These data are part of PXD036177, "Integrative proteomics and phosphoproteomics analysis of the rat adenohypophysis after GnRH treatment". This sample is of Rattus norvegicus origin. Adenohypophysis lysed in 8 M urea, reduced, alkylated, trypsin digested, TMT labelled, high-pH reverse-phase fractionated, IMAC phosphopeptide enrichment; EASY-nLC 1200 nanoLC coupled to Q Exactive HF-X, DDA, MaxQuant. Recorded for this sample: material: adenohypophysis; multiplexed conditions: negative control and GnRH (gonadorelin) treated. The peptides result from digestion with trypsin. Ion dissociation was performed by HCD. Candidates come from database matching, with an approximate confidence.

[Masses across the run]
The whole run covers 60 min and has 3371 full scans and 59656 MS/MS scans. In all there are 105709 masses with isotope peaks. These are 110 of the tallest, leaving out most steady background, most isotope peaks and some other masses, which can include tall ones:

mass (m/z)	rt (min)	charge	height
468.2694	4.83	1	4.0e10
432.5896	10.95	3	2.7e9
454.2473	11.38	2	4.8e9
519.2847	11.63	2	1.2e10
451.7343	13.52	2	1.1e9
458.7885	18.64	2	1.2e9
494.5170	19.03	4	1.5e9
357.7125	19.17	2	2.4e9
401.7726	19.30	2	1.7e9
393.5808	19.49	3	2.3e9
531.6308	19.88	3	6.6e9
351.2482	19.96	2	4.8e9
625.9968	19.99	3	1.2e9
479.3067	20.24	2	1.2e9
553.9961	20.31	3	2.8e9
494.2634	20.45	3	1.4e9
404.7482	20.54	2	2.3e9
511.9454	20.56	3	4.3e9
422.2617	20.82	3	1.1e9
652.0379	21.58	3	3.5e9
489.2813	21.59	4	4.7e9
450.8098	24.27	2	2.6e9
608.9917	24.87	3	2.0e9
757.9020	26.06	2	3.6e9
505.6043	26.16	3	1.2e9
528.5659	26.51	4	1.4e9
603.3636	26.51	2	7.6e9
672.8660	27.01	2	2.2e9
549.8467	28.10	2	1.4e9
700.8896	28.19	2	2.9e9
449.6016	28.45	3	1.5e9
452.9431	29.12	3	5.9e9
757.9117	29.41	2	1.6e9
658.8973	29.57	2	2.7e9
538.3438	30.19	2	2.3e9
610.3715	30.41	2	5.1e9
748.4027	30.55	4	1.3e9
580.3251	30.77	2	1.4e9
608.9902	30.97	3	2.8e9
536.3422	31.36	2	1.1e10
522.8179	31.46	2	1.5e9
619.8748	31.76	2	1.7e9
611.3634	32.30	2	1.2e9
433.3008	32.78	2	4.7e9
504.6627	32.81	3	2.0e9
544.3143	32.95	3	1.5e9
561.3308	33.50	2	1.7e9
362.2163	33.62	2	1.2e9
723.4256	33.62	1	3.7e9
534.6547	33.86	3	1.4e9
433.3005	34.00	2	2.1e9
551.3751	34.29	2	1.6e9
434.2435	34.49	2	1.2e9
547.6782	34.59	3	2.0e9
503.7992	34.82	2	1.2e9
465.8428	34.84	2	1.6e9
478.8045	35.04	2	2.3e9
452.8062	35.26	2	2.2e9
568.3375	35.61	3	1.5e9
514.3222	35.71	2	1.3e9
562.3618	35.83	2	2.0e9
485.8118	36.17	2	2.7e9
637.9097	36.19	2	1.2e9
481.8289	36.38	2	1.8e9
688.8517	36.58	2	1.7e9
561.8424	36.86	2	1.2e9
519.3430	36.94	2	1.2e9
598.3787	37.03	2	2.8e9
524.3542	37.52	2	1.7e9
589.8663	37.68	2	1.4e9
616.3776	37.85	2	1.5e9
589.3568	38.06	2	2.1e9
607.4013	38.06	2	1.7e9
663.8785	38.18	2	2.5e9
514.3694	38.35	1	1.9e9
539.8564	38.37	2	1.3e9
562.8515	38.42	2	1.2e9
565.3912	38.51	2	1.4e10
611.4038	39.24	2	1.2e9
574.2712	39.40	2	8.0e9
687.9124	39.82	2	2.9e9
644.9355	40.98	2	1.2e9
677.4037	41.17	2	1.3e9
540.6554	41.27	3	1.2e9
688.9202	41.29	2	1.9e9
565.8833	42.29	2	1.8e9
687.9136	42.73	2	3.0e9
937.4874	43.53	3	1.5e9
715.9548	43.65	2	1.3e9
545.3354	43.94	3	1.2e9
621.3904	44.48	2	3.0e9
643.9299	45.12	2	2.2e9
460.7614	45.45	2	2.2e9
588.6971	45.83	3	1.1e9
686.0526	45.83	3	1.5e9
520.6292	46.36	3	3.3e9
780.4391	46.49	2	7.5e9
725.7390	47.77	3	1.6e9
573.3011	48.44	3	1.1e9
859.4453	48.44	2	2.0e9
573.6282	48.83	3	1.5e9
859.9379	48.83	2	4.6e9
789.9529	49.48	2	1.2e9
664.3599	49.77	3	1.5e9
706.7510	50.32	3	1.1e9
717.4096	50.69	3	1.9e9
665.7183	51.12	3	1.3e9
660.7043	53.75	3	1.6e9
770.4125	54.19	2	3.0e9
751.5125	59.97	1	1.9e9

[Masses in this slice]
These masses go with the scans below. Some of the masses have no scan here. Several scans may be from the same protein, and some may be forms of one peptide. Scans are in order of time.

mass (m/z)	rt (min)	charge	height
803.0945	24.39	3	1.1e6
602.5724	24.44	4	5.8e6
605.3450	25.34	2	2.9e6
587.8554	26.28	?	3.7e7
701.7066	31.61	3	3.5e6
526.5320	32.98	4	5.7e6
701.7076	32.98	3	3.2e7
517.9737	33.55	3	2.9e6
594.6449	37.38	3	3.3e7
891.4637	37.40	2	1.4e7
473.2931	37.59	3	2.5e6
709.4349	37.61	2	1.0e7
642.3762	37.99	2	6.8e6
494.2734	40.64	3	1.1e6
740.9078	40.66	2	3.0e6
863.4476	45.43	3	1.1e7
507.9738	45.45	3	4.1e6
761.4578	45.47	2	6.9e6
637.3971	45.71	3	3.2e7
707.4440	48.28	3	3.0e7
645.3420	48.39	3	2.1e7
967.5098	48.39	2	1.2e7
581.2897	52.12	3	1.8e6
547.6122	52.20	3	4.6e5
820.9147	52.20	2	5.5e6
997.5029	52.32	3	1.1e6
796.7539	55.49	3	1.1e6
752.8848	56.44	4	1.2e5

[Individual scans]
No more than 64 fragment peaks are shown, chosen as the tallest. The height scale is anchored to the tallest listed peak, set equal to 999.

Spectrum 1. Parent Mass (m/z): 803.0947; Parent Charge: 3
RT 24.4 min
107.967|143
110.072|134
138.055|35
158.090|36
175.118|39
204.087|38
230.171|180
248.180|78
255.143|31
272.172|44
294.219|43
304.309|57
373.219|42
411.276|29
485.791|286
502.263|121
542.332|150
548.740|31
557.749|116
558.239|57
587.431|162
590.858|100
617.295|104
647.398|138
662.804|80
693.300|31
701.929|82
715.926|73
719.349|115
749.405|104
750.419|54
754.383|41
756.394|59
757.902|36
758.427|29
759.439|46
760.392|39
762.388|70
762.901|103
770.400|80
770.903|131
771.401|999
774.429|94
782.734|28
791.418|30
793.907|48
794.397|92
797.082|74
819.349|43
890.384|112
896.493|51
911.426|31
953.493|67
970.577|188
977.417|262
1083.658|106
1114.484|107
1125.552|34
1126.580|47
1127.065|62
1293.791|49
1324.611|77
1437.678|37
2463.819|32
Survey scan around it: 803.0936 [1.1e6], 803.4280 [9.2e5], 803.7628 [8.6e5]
Peak assignments: 110.07: H immonium, 158.09: y1-NH3, 175.12: y1, 230.17: tag ion, 255.14: y2-NH3, 272.17: y2, 294.22: b1^2, 373.22: y3, 485.79: b6^2, 502.26: y4, 542.33: b7^2, 548.74: y10-H2O^2, 557.75: y10^2, 587.43: b1, 590.86: b8^2, 617.30: y5, 647.40: b9^2, 662.80: y12^2, 715.93: b10^2, 719.35: y13^2, 759.44: b11^2, 797.08: precursor-H2O^3, 819.35: y7, 890.38: y8, 953.49: b15^2, 970.58: b6, 977.42: y9, 1083.66: b7, 1114.48: y10, 1293.79: b9, 1324.61: y12, 1437.68: y13
Best candidate: (tmt)-K(tmt)PGGGDLPLHSASDDETPR
Est. probability: 99%

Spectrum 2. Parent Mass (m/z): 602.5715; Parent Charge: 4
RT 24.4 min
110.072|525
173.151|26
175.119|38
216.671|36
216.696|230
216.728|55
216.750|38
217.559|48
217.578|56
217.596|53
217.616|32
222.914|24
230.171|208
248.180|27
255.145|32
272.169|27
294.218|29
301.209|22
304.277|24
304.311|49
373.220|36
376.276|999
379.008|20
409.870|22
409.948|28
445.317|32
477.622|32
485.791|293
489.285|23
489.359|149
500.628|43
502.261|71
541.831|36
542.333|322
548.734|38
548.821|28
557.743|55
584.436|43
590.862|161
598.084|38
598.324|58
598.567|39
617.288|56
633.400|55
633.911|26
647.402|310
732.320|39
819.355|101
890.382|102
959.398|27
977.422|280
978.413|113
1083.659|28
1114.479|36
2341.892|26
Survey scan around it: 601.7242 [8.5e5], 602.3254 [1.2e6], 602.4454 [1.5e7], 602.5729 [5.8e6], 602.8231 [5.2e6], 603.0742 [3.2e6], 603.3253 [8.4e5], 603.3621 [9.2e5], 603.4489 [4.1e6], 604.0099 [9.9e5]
Same neutral mass as scan 1, at another charge and at about the same time. The peaks in common include that scan's y3, y4, y5, y7, y8, y9, y10 and y10^2.
Peak assignments: 110.07: H immonium, 175.12: y1, 230.17: tag ion, 255.15: y2-NH3, 272.17: y2, 294.22: b1^2, 373.22: y3, 477.62: b10^3, 485.79: b6^2, 502.26: y4, 542.33: b7^2, 548.73: y10-H2O^2, 557.74: y10^2, 590.86: b8^2, 598.32: precursor-NH3^4, 617.29: y5, 647.40: b9^2, 732.32: y6, 819.36: y7, 890.38: y8, 959.40: y9-H2O, 977.42: y9, 1083.66: b7, 1114.48: y10
Best candidate: (tmt)-K(tmt)PGGGDLPLHSASDDETPR
Est. probability: 99%

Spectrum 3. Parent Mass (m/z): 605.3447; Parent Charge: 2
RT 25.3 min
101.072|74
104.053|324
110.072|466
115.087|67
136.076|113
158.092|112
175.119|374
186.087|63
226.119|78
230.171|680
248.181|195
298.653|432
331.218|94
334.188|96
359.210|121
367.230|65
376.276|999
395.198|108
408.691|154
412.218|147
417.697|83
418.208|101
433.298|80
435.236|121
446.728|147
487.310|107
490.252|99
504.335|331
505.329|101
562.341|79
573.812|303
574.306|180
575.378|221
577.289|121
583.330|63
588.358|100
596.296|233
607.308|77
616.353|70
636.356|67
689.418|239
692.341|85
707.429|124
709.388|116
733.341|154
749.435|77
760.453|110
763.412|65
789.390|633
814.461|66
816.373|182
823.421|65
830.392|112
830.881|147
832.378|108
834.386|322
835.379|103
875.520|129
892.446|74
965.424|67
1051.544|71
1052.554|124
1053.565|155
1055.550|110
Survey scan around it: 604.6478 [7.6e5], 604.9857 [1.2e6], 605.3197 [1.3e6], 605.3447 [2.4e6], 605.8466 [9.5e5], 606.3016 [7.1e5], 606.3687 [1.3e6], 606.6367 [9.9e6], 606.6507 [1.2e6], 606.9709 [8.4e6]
Peak assignments: 101.07: Q immonium, 158.09: y1-NH3, 175.12: y1, 230.17: tag ion, 331.22: b1, 636.36: b4, 749.44: b5
Best candidate: (tmt)-TFTGIQSAR
Est. probability: 70%

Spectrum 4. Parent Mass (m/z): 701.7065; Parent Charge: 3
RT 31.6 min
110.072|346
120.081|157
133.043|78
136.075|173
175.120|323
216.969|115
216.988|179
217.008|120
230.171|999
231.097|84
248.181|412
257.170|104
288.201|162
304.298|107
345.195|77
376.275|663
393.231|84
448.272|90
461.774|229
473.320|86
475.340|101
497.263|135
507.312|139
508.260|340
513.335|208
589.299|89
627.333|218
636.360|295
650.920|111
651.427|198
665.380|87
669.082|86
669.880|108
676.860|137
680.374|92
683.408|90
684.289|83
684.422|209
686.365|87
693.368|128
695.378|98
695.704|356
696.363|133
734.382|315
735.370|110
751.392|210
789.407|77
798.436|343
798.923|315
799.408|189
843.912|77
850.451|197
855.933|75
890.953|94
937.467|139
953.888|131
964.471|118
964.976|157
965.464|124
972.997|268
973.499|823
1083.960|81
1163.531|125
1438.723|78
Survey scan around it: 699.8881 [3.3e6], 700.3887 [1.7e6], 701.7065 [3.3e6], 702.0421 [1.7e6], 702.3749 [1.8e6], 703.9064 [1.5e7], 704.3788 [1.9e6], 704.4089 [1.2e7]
Peak assignments: 136.08: Y immonium, 230.17: tag ion, 376.28: y1, 393.23: b1, 461.77: b4^2, 507.31: y2, 508.26: b2, 627.33: b6^2, 636.36: y3, 676.86: b7^2, 695.70: precursor-H2O^3, 734.38: b8^2, 751.39: y4, 798.44: y9^2, 850.45: y5, 855.93: y10^2
Best candidate: (tmt)-YDGK(tmt)W(ox)EVDEMK(tmt)
Est. probability: 75%

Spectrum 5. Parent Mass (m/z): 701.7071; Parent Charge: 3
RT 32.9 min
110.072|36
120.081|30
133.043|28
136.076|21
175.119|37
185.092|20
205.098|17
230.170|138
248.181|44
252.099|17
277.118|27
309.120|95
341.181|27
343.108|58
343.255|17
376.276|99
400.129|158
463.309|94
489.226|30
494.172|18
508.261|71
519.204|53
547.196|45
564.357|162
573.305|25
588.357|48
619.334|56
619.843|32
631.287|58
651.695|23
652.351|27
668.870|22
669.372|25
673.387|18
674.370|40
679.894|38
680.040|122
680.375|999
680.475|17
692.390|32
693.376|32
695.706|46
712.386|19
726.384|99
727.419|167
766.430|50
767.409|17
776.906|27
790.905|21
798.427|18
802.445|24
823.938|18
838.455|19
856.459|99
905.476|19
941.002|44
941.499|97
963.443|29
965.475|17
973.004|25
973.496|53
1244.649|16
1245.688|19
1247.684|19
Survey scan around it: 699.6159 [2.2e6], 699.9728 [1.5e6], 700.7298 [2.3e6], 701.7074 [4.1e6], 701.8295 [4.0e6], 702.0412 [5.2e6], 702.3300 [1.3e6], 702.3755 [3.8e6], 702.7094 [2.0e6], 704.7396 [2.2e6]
Peak assignments: 136.08: Y immonium, 230.17: tag ion, 376.28: y1, 508.26: b2, 588.36: y3-CH4SO, 619.33: b6^2, 652.35: y3, 668.87: b7^2, 669.37: b7^2 M+1, 680.38: precursor-CH4SO^3, 695.71: precursor-H2O^3, 726.38: b8^2, 766.43: y9-CH4SO^2, 790.91: b9^2, 798.43: y9^2
Best candidate: (tmt)-YDGK(tmt)WEVDEM(ox)K(tmt)
Est. probability: 90%

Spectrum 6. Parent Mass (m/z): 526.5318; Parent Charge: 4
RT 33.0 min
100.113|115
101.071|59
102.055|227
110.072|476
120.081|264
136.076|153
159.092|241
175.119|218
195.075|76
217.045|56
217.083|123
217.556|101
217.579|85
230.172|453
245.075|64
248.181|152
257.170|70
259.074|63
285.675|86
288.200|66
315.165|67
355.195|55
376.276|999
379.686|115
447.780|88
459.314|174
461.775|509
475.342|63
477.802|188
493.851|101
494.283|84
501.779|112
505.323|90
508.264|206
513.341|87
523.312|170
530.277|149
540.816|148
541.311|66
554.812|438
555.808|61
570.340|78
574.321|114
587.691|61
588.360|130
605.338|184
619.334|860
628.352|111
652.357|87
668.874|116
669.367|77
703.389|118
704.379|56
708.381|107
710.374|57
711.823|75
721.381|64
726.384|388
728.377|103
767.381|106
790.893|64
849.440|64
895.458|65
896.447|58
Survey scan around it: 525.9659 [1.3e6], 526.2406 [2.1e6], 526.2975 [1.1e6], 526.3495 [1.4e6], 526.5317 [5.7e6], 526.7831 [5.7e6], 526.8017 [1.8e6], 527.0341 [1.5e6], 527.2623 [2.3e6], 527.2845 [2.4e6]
Same neutral mass as scan 5, at another charge and at about the same time. Recurring here: that scan's b2, b6^2, b7^2, b8^2, b9^2, y1 and y3.
Peak assignments: 102.06: E immonium, 136.08: Y immonium, 159.09: W immonium, 217.08: int DE-CO, 230.17: tag ion, 245.08: int DE, 376.28: y1, 459.31: y2-CH4SO, 461.78: b4^2, 508.26: b2, 523.31: y2, 554.81: b5^2, 588.36: y3-CH4SO, 619.33: b6^2, 652.36: y3, 668.87: b7^2, 726.38: b8^2, 767.38: y4, 790.89: b9^2
Best candidate: (tmt)-YDGK(tmt)WEVDEM(ox)K(tmt)
Est. probability: 99%

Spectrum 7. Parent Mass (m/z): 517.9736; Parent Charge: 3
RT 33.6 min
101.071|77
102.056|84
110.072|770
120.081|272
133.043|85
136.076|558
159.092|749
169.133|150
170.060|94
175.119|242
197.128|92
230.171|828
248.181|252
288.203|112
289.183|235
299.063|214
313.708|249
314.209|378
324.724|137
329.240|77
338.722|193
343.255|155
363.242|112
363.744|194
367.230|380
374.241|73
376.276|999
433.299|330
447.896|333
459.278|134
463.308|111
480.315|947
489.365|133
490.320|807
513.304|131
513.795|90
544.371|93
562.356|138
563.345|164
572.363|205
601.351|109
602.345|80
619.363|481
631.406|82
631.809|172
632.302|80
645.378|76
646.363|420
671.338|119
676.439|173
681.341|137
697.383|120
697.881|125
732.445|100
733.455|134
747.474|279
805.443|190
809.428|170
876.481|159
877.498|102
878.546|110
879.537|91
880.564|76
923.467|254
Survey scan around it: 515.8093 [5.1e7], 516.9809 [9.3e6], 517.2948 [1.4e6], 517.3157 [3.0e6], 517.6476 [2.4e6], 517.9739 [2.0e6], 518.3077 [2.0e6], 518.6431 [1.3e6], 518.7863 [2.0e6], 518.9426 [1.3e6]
Peak assignments: 102.06: E immonium, 110.07: H immonium, 159.09: W immonium, 169.13: int PV-CO, 197.13: int PV, 230.17: tag ion, 338.72: b4^2, 367.23: b1, 374.24: b5^2, 376.28: y1, 480.32: b2, 490.32: y2, 601.35: y3-H2O, 619.36: y3, 676.44: b4, 747.47: b5, 805.44: y4, 876.48: y5
Best candidate: (tmt)-HIPVAWENK(tmt)
Est. probability: 99%

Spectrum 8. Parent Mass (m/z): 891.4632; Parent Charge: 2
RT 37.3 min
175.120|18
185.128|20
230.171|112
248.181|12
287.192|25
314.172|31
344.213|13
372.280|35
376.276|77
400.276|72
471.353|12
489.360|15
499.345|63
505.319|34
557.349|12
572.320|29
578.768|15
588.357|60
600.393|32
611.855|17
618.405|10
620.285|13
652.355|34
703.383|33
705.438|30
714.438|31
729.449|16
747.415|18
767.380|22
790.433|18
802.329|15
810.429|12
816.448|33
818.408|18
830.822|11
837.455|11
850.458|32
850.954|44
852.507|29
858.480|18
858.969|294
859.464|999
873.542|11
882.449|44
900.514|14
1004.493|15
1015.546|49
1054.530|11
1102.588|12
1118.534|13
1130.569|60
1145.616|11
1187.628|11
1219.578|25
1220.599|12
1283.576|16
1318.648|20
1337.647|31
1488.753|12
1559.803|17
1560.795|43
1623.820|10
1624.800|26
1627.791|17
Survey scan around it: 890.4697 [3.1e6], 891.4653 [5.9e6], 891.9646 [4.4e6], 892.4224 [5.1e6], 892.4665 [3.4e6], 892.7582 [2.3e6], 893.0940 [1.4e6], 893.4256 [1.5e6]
Peak assignments: 230.17: tag ion, 287.19: b1, 372.28: a2, 376.28: y1, 400.28: b2, 471.35: a3, 499.35: b3, 505.32: y2, 588.36: y3-CH4SO, 600.39: b4, 652.36: y3, 703.38: y4-CH4SO, 714.44: b5, 767.38: y4, 818.41: y5-CH4SO, 859.46: precursor-CH4SO^2, 882.45: precursor-H2O^2, 900.51: b6, 1004.49: y6-CH4SO, 1015.55: b7, 1118.53: y7-CH4SO, 1130.57: b8, 1219.58: y8-CH4SO, 1283.58: y8, 1318.65: y9-CH4SO
Best candidate: (tmt)-GIVTNWDDM(ox)EK(tmt)
Est. probability: 99%

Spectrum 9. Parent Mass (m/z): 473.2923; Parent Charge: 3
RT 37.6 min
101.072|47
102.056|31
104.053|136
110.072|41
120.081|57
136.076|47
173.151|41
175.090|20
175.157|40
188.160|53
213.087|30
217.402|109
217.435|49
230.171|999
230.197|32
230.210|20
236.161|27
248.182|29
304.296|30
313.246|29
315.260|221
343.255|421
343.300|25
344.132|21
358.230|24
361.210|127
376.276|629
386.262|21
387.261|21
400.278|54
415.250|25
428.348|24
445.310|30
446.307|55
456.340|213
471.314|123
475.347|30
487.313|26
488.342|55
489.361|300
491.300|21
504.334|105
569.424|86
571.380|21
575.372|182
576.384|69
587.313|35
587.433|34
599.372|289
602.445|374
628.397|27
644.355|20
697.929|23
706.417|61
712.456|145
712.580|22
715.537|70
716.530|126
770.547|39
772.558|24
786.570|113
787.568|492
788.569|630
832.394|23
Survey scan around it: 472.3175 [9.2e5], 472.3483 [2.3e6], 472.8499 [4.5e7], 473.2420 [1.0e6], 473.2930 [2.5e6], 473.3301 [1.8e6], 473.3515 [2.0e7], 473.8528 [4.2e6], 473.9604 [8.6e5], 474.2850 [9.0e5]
Peak assignments: 101.07: Q immonium, 104.05: M immonium, 230.17: tag ion, 376.28: y1, 400.28: b2, 471.31: b3, 487.31: y2-NH3, 504.33: y2, 571.38: a4, 575.37: y3, 599.37: b4, 706.42: y4, 712.46: b5
Best candidate: (tmt)-AVAQLMAQK(tmt)
Est. probability: 99%

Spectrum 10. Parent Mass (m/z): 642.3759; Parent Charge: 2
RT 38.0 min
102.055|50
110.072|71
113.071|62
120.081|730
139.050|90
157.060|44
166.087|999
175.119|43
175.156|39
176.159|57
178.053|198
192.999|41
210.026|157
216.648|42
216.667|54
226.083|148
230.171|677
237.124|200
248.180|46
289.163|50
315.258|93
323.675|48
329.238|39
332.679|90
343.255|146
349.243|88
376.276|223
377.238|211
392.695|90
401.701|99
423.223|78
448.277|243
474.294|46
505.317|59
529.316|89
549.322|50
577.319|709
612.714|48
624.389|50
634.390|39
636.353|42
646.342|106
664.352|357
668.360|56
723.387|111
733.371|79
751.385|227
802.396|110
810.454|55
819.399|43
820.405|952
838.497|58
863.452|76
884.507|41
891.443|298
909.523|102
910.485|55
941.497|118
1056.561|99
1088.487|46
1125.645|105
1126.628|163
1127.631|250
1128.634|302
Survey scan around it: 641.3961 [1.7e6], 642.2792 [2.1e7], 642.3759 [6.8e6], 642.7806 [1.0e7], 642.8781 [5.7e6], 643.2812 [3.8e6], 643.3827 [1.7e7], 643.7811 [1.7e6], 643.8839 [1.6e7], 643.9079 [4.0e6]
Peak assignments: 102.06: E immonium, 120.08: F immonium, 230.17: tag ion, 315.26: a1, 343.26: b1, 376.28: y1, 474.29: b2, 624.39: y3, 810.45: y5, 941.50: y6
Best candidate: (tmt)-IMGETFK(tmt)
Est. probability: 90%

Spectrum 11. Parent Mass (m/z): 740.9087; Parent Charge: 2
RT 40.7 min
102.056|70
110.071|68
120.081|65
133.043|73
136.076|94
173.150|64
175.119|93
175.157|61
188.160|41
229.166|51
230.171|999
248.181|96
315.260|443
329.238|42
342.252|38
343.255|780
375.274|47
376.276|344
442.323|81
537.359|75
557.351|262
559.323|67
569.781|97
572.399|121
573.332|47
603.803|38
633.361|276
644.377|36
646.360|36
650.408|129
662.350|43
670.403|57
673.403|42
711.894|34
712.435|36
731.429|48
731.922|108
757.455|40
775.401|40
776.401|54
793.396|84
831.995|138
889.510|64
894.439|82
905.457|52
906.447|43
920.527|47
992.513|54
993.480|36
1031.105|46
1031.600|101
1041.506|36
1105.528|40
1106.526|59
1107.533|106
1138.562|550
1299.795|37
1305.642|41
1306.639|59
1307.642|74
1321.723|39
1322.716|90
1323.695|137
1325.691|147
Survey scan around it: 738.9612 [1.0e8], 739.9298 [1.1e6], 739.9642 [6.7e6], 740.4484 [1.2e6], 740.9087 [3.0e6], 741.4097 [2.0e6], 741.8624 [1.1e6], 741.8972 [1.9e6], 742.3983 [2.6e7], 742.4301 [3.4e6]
Peak assignments: 120.08: F immonium, 133.04: C(cam) immonium, 230.17: tag ion, 315.26: a1, 343.26: b1, 376.28: y1, 569.78: y7^2, 633.36: y3, 793.40: y4, 894.44: y5, 1041.51: y6, 1138.56: y7
Best candidate: (tmt)-IPFTC(cam)PC(cam)K(tmt)
Est. probability: 99%

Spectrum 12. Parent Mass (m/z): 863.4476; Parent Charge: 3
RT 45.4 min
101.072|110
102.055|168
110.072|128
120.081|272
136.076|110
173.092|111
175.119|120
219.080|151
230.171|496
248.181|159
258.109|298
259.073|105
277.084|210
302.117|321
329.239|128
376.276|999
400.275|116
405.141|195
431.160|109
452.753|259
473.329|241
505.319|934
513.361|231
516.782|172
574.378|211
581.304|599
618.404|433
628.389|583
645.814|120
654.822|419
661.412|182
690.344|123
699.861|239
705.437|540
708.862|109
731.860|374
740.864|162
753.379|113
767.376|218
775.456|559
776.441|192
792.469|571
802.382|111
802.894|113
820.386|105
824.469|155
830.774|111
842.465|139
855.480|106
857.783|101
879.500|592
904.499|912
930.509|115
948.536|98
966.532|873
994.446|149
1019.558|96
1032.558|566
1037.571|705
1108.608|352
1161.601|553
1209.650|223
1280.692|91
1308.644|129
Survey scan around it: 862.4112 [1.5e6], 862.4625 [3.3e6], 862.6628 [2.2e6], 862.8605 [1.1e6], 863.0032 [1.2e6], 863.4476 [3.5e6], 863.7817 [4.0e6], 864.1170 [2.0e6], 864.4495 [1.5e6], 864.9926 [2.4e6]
Peak assignments: 101.07: Q immonium, 102.06: E immonium, 120.08: F immonium, 173.09: int AT, 219.08: int M(ox)A, 230.17: tag ion, 258.11: int EQ, 259.07: int EM(ox)-H2O, 277.08: int EM(ox), 329.24: b1, 376.28: y1, 400.28: b2, 505.32: y2, 513.36: b3, 618.40: y3, 628.39: b4, 705.44: y4, 775.46: b5, 792.47: y5, 879.50: y6, 904.50: b6, 966.53: y7, 1019.56: y8-H2O, 1032.56: b7, 1037.57: y8, 1108.61: y9, 1161.60: b8, 1209.65: y10, 1280.69: y11, 1308.64: b9
Best candidate: (tmt)-VALDFEQEM(ox)ATAASSSSLEK(tmt)
Est. probability: 99%

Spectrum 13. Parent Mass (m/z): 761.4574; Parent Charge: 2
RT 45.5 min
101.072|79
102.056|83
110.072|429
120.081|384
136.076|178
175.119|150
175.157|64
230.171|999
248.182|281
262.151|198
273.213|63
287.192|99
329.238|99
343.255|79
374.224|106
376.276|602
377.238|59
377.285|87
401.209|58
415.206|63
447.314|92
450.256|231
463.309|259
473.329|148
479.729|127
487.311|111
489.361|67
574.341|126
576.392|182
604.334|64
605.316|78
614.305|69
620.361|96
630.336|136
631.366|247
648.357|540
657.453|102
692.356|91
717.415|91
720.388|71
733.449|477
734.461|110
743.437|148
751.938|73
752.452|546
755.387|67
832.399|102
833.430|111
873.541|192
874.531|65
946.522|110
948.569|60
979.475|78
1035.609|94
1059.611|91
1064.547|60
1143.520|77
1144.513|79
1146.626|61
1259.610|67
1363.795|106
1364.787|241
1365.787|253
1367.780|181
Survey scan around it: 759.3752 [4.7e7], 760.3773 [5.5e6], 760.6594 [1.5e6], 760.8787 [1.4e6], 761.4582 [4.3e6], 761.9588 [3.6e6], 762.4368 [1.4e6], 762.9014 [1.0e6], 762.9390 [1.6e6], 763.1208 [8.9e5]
Peak assignments: 230.17: tag ion, 287.19: b1, 374.22: b2, 376.28: y1, 463.31: y2, 487.31: b3, 574.34: b4, 576.39: y3, 631.37: b5, 752.45: precursor-H2O^2, 833.43: b6, 873.54: y5-H2O, 874.53: y5-NH3, 946.52: b7, 948.57: y6, 1035.61: y7, 1059.61: b8, 1146.63: b9
Best candidate: (tmt)-GSLSGW(ox)ILSK(tmt)
Est. probability: 90%

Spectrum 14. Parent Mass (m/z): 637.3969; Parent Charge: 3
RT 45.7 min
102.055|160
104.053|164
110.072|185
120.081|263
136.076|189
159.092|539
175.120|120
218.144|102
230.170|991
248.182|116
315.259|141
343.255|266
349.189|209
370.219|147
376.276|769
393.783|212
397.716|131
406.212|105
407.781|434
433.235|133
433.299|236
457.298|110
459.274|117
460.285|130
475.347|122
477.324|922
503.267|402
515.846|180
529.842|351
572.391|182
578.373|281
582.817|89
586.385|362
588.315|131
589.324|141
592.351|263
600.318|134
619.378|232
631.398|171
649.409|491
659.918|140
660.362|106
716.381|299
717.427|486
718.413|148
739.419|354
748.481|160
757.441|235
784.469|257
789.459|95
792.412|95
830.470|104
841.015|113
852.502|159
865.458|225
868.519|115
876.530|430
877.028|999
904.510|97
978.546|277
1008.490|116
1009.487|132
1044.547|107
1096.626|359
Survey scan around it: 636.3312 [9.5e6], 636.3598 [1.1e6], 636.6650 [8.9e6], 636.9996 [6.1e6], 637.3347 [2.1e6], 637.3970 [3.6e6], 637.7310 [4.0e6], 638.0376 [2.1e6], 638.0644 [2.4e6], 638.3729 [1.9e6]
Peak assignments: 120.08: F immonium, 230.17: tag ion, 315.26: a1, 343.26: b1, 376.28: y1, 407.78: b3^2, 457.30: b2, 477.32: y2, 529.84: b5^2, 586.39: b6^2, 592.35: y3, 631.40: precursor-H2O^3, 659.92: b7^2, 717.43: b8^2, 739.42: y4, 784.47: y9^2, 852.50: y5, 1096.63: y7
Best candidate: (tmt)-LNK(tmt)PFLFDTK(tmt)
Est. probability: 99%

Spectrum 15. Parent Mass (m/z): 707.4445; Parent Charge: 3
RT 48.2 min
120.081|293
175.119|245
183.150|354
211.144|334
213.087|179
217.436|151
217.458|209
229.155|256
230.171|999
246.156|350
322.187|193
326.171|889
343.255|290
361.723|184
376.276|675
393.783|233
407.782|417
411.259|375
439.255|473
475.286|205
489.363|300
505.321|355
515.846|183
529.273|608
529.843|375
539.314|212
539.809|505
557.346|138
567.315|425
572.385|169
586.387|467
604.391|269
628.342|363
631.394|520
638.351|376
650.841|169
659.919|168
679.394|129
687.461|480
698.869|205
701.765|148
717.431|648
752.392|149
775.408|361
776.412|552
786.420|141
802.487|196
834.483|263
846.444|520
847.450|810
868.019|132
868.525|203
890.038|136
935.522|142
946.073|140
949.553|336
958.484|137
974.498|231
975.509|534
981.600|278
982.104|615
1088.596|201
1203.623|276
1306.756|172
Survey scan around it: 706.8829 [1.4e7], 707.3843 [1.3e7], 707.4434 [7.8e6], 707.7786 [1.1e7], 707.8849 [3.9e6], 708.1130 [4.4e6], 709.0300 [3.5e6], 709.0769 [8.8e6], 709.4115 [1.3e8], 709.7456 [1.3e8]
Against scan 14, the neutral mass is about 210.14 Da heavier. The peaks in common include scan 14's b1, b3^2, b5^2, b6^2, b7^2 and b8^2. Moved by the same mass: scan 14's y2 to 687.46 (y4 here), y3 to 802.49 (y5 here), y4 to 949.55 (y6 here), y7 to 1306.76 (y9 here).
Peak assignments: 120.08: F immonium, 211.14: y2-H2O, 229.16: y2, 230.17: tag ion, 343.26: b1, 407.78: b3^2, 475.29: y6^2, 529.84: b5^2, 586.39: b6^2, 659.92: b7^2, 687.46: y4, 701.77: precursor-NH3^3, 717.43: b8^2, 802.49: y5, 949.55: y6, 1306.76: y9
Best candidate: (tmt)-LNK(tmt)PFLFDTK(tmt)PL
Est. probability: 99%

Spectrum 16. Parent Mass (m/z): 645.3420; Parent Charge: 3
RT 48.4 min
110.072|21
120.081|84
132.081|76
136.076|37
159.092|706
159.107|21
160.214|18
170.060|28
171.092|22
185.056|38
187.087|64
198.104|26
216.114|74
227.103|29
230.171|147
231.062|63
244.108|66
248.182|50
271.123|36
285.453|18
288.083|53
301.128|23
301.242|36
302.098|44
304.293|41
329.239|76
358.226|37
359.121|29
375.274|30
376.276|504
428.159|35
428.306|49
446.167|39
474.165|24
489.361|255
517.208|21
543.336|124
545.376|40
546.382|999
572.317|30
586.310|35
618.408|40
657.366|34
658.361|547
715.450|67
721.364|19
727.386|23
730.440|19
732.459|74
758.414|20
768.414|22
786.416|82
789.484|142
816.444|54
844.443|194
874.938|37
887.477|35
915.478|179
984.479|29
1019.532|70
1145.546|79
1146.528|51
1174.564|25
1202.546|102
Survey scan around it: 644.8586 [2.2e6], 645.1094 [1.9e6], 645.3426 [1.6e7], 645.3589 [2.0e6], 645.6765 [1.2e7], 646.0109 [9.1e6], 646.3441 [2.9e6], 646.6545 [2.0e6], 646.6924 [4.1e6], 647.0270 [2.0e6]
Peak assignments: 159.09: W immonium, 216.11: int GW-CO, 230.17: tag ion, 231.06: int DD, 244.11: int GW, 288.08: int N(deam)DG, 301.13: int GWG, 301.24: a1, 302.10: int AN(deam)D, 329.24: b1, 358.23: y4-NH3^2, 359.12: int AN(deam)DG, 376.28: y1, 428.31: b2, 474.17: int N(deam)DGW, 489.36: y2, 543.34: b3, 546.38: y3, 658.36: b4, 732.46: y4, 789.48: y5, 816.44: a5, 844.44: b5, 887.48: y6-NH3, 915.48: b6, 1019.53: y7, 1145.55: b8, 1174.56: a9, 1202.55: b9
Best candidate: (tmt)-VVDDWAN(deam)DGWGLK(tmt)
Est. probability: 95%

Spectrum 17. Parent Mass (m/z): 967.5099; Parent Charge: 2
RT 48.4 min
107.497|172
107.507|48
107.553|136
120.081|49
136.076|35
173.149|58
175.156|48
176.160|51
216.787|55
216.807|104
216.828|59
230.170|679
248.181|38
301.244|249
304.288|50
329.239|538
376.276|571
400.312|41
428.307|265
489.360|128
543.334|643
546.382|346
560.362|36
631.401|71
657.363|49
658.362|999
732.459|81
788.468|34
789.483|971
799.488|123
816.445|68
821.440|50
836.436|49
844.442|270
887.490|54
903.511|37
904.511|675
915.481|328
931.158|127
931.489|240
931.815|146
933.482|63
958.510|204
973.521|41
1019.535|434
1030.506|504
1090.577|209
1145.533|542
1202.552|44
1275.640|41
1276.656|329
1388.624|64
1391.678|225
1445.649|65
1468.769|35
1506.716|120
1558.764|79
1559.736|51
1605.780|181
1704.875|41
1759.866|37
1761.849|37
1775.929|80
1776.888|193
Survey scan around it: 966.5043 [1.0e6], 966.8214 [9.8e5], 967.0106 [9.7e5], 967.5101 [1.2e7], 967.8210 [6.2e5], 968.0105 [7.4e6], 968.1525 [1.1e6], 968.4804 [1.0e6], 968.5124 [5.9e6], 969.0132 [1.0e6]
The same neutral mass as scan 16, at another charge and at about the same time. The peaks in common include that scan's b8, b9, y1, y2, y3, y4, y5 and y7.
Peak assignments: 230.17: tag ion, 301.24: a1, 329.24: b1, 376.28: y1, 400.31: a2, 428.31: b2, 489.36: y2, 543.33: b3, 546.38: y3, 658.36: b4, 732.46: y4, 789.48: y5, 816.45: a5, 844.44: b5, 887.49: y6-NH3, 904.51: y6, 915.48: b6, 958.51: precursor-H2O^2, 1019.54: y7, 1030.51: b7, 1090.58: y8, 1145.53: b8, 1202.55: b9, 1276.66: y9, 1388.62: b10, 1391.68: y10, 1445.65: b11, 1506.72: y11, 1605.78: y12
Best candidate: (tmt)-VVDDWAN(deam)DGWGLK(tmt)
Est. probability: 99%

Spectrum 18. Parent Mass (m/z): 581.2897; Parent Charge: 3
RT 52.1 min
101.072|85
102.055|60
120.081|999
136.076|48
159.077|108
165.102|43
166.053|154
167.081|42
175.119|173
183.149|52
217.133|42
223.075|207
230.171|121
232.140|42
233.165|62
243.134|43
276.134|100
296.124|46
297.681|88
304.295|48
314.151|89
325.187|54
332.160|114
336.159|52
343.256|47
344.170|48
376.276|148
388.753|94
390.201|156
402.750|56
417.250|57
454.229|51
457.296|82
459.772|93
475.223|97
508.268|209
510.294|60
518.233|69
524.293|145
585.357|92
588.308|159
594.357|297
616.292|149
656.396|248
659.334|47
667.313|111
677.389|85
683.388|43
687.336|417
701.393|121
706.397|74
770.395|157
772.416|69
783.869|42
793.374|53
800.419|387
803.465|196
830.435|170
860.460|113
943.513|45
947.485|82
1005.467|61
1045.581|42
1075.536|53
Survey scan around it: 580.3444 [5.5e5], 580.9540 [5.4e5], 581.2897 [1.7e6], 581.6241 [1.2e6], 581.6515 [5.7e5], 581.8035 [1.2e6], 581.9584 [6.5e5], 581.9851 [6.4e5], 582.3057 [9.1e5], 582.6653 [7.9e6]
Peak assignments: 101.07: Q immonium, 102.06: E immonium, 120.08: F immonium, 159.08: y2-CH4SO, 166.05: y1, 223.08: y2, 230.17: tag ion, 314.15: int PSF-H2O, 332.16: int PSF, 336.16: y3, 390.20: b1, 588.31: a3, 616.29: b3, 667.31: y6, 687.34: b4, 800.42: b5, 947.49: b6, 1075.54: b7
Best candidate: (tmt)-C(cam)PEALFQPSFLGM(ox)
Est. probability: 99%

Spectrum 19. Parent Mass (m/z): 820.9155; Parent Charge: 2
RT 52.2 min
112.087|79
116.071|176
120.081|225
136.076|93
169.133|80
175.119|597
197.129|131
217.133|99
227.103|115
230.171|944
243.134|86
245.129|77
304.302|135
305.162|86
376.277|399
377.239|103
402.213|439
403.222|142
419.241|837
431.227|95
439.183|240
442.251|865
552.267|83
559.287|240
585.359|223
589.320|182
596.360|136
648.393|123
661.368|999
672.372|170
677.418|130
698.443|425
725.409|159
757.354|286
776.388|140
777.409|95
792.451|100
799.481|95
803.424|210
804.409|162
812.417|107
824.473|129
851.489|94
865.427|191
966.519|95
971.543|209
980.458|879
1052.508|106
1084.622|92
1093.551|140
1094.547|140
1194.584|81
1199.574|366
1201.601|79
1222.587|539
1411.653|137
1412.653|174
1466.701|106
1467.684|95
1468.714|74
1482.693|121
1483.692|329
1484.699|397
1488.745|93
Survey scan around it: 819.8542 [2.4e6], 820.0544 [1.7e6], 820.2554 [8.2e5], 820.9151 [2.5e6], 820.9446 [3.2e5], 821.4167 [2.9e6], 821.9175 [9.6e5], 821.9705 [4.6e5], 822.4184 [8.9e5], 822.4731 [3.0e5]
Peak assignments: 112.09: R-NH3 immonium, 120.08: F immonium, 175.12: y1, 217.13: int PF-CO, 227.10: int EP, 230.17: tag ion, 243.13: int LE, 245.13: int PF, 305.16: y2-NH3, 402.21: y3-NH3, 419.24: y3, 442.25: b2, 589.32: b3, 661.37: y5, 776.39: y6, 865.43: b5, 980.46: b6, 1052.51: y8, 1093.55: b7, 1094.55: b7 M+1, 1194.58: a8, 1199.57: y9, 1222.59: b8, 1466.70: b10
Best candidate: (tmt)-PDFFEDLEPFR
Est. probability: 99%

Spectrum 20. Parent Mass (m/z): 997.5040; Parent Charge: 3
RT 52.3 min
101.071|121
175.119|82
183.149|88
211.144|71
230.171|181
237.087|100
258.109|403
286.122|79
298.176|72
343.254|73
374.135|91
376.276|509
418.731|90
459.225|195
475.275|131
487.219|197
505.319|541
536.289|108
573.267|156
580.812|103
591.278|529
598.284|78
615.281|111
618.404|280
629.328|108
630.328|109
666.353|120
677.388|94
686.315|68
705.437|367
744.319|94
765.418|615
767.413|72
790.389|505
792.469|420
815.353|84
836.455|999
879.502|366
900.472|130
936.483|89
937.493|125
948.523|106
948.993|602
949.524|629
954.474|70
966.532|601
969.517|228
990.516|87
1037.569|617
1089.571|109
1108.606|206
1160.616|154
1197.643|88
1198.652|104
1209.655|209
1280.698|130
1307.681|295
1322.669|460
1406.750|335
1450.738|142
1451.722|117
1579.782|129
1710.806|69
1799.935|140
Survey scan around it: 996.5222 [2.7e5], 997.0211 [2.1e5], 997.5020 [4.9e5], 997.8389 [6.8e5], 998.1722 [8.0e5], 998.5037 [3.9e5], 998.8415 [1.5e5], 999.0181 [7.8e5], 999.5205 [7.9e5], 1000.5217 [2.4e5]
Peak assignments: 101.07: Q immonium, 230.17: tag ion, 258.11: int EQ, 343.25: b1, 374.14: int D(-h2o)FE, 376.28: y1, 487.22: int LD(-h2o)FE, 505.32: y2, 618.40: y3, 666.35: b3, 705.44: y4, 765.42: b4, 792.47: y5, 836.46: b5, 879.50: y6, 948.52: y7-H2O, 966.53: y7, 1037.57: y8, 1108.61: y9, 1209.66: y10, 1280.70: y11, 1322.67: b9, 1450.74: b10, 1579.78: b11, 1710.81: b12
Best candidate: (tmt)-LC(cam)YVALD(-h2o)FEQEMATAASSSSLEK(tmt)
Est. probability: 45%
Alternatives: (tmt)-LC(cam)YVALDFE(-h2o)QEMATAASSSSLEK(tmt) (40%)
The doubt is over which residue is modified.

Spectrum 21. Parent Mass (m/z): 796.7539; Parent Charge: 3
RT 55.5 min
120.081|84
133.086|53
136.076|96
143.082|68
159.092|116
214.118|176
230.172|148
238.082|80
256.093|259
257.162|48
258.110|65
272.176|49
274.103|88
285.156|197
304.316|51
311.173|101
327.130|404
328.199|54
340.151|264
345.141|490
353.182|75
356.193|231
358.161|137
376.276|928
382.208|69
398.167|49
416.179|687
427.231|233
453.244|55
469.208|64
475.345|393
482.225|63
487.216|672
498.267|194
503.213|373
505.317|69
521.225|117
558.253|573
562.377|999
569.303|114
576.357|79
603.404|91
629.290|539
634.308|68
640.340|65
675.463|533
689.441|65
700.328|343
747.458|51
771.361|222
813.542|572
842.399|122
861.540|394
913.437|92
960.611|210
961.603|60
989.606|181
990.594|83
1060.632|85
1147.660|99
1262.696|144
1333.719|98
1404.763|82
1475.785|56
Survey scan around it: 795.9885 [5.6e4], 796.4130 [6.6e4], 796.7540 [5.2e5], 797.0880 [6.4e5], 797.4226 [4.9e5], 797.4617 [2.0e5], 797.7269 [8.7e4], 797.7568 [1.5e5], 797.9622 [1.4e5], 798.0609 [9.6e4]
Peak assignments: 143.08: int AA, 159.09: W immonium, 214.12: int AAA, 230.17: tag ion, 256.09: b3-H2O, 258.11: int AAD, 274.10: b3, 285.16: int AAAA, 327.13: b4-H2O, 345.14: b4, 376.28: y1, 398.17: b5-H2O, 416.18: b5, 469.21: b6-H2O, 475.35: y2, 487.22: b6, 558.25: b7, 562.38: y3, 629.29: b8, 675.46: y4, 700.33: b9, 771.36: b10, 842.40: b11, 861.54: y5, 913.44: b12, 989.61: y6, 1060.63: y7, 1147.66: y8, 1262.70: y9, 1333.72: y10, 1404.76: y11
Best candidate: (ac)-GSSAAAAAAAAAAAADSAQWLSVK(tmt)
Est. probability: 99%

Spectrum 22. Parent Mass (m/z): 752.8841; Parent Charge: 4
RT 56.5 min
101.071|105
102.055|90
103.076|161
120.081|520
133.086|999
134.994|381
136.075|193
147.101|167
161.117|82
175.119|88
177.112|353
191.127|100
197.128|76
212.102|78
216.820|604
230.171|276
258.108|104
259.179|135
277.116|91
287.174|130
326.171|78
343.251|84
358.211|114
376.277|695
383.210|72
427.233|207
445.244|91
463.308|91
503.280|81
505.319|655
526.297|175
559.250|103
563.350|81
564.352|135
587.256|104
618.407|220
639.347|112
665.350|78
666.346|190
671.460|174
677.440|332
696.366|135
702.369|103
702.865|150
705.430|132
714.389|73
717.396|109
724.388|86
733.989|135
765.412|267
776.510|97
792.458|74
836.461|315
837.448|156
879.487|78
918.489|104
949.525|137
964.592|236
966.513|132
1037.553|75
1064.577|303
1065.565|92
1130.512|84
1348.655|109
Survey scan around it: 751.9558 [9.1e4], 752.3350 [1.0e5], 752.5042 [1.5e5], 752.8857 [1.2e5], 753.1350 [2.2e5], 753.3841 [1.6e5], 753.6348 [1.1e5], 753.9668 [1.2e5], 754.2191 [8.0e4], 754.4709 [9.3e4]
Relative to scan 12, this peptide measures about 420.19 Da heavier. Recurring here: that scan's y1, y2, y3, y4, y5, y6, y7 and y8.
Peak assignments: 101.07: Q immonium, 102.06: E immonium, 120.08: F immonium, 136.08: Y immonium, 343.25: b1, 376.28: y1, 503.28: b2, 505.32: y2, 618.41: y3, 666.35: b3, 705.43: y4, 765.41: b4, 792.46: y5, 836.46: b5, 879.49: y6, 949.53: b6, 966.51: y7, 1037.55: y8, 1064.58: b7
Best candidate: (tmt)-LC(cam)YVALDFEQEMATAASSSSLEK(tmt)
Est. probability: 99%

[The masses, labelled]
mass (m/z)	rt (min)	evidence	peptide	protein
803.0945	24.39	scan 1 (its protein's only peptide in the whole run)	(tmt)-K(tmt)PGGGDLPLHSASDDETPR	Btbd8 (rests on one peptide)
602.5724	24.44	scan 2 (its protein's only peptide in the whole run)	(tmt)-K(tmt)PGGGDLPLHSASDDETPR	Btbd8 (rests on one peptide)
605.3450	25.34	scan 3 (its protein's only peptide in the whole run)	(tmt)-TFTGIQSAR (uncertain)	Akap6, if the peptide is right (rests on one peptide)
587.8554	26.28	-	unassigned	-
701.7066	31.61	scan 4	(tmt)-YDGK(tmt)W(ox)EVDEMK(tmt) (uncertain)	Canx, if the peptide is right
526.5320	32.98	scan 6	(tmt)-YDGK(tmt)WEVDEM(ox)K(tmt)	Canx
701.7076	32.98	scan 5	(tmt)-YDGK(tmt)WEVDEM(ox)K(tmt)	Canx
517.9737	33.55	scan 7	(tmt)-HIPVAWENK(tmt)	Hectd4
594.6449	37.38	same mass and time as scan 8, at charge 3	(tmt)-GIVTNWDDM(ox)EK(tmt)	Actg1 (or a close relative)
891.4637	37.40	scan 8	(tmt)-GIVTNWDDM(ox)EK(tmt)	Actg1 (or a close relative)
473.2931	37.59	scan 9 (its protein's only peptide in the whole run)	(tmt)-AVAQLMAQK(tmt)	Cbr4 (rests on one peptide)
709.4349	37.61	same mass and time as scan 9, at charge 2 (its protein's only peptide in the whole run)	(tmt)-AVAQLMAQK(tmt)	Cbr4 (rests on one peptide)
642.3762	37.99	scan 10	(tmt)-IMGETFK(tmt)	Hectd4
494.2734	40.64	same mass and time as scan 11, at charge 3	(tmt)-IPFTC(cam)PC(cam)K(tmt)	Hectd4
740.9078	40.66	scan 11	(tmt)-IPFTC(cam)PC(cam)K(tmt)	Hectd4
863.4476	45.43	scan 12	(tmt)-VALDFEQEM(ox)ATAASSSSLEK(tmt)	Actg1 (or a close relative)
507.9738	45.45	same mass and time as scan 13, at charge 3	(tmt)-GSLSGW(ox)ILSK(tmt)	Canx
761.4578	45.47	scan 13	(tmt)-GSLSGW(ox)ILSK(tmt)	Canx
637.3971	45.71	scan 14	(tmt)-LNK(tmt)PFLFDTK(tmt)	Canx
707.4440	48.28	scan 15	(tmt)-LNK(tmt)PFLFDTK(tmt)PL	Canx
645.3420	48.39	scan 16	(tmt)-VVDDWAN(deam)DGWGLK(tmt)	Canx
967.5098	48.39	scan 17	(tmt)-VVDDWAN(deam)DGWGLK(tmt)	Canx
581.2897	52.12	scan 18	(tmt)-C(cam)PEALFQPSFLGM(ox)	Actg1 (or a close relative)
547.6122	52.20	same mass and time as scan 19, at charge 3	(tmt)-PDFFEDLEPFR	Canx
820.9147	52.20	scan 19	(tmt)-PDFFEDLEPFR	Canx
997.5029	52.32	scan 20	(tmt)-LC(cam)YVALD(-h2o)FEQEMATAASSSSLEK(tmt) (site uncertain)	Actg1 (or a close relative)
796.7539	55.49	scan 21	(ac)-GSSAAAAAAAAAAAADSAQWLSVK(tmt)	Hectd4
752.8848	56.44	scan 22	(tmt)-LC(cam)YVALDFEQEMATAASSSSLEK(tmt)	Actg1 (or a close relative)

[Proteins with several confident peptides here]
- Scans 5, 6, 13, 14, 15, 16, 17 and 19: 6 peptides of Calnexin (Canx, P35565). These scans cover residues 79-88, 101-111, 136-147, 406-416 and 447-459 of its 591 residues. Scan 4 may belong here too.
- Scans 7, 10, 11 and 21: 4 peptides of HECT domain E3 ubiquitin protein ligase 4 (Hectd4, A0A8I5ZZM0). These scans cover residues 85-108, 1449-1455, 4318-4326 and 4431-4438 of its 4506 residues.
- Scans 8, 12, 18, 20 and 22: 4 peptides of Actin, cytoplasmic 2 (Actg1, P63259). These scans cover residues 74-84, 216-238 and 257-269 of its 375 residues. Each could also come from a close relative.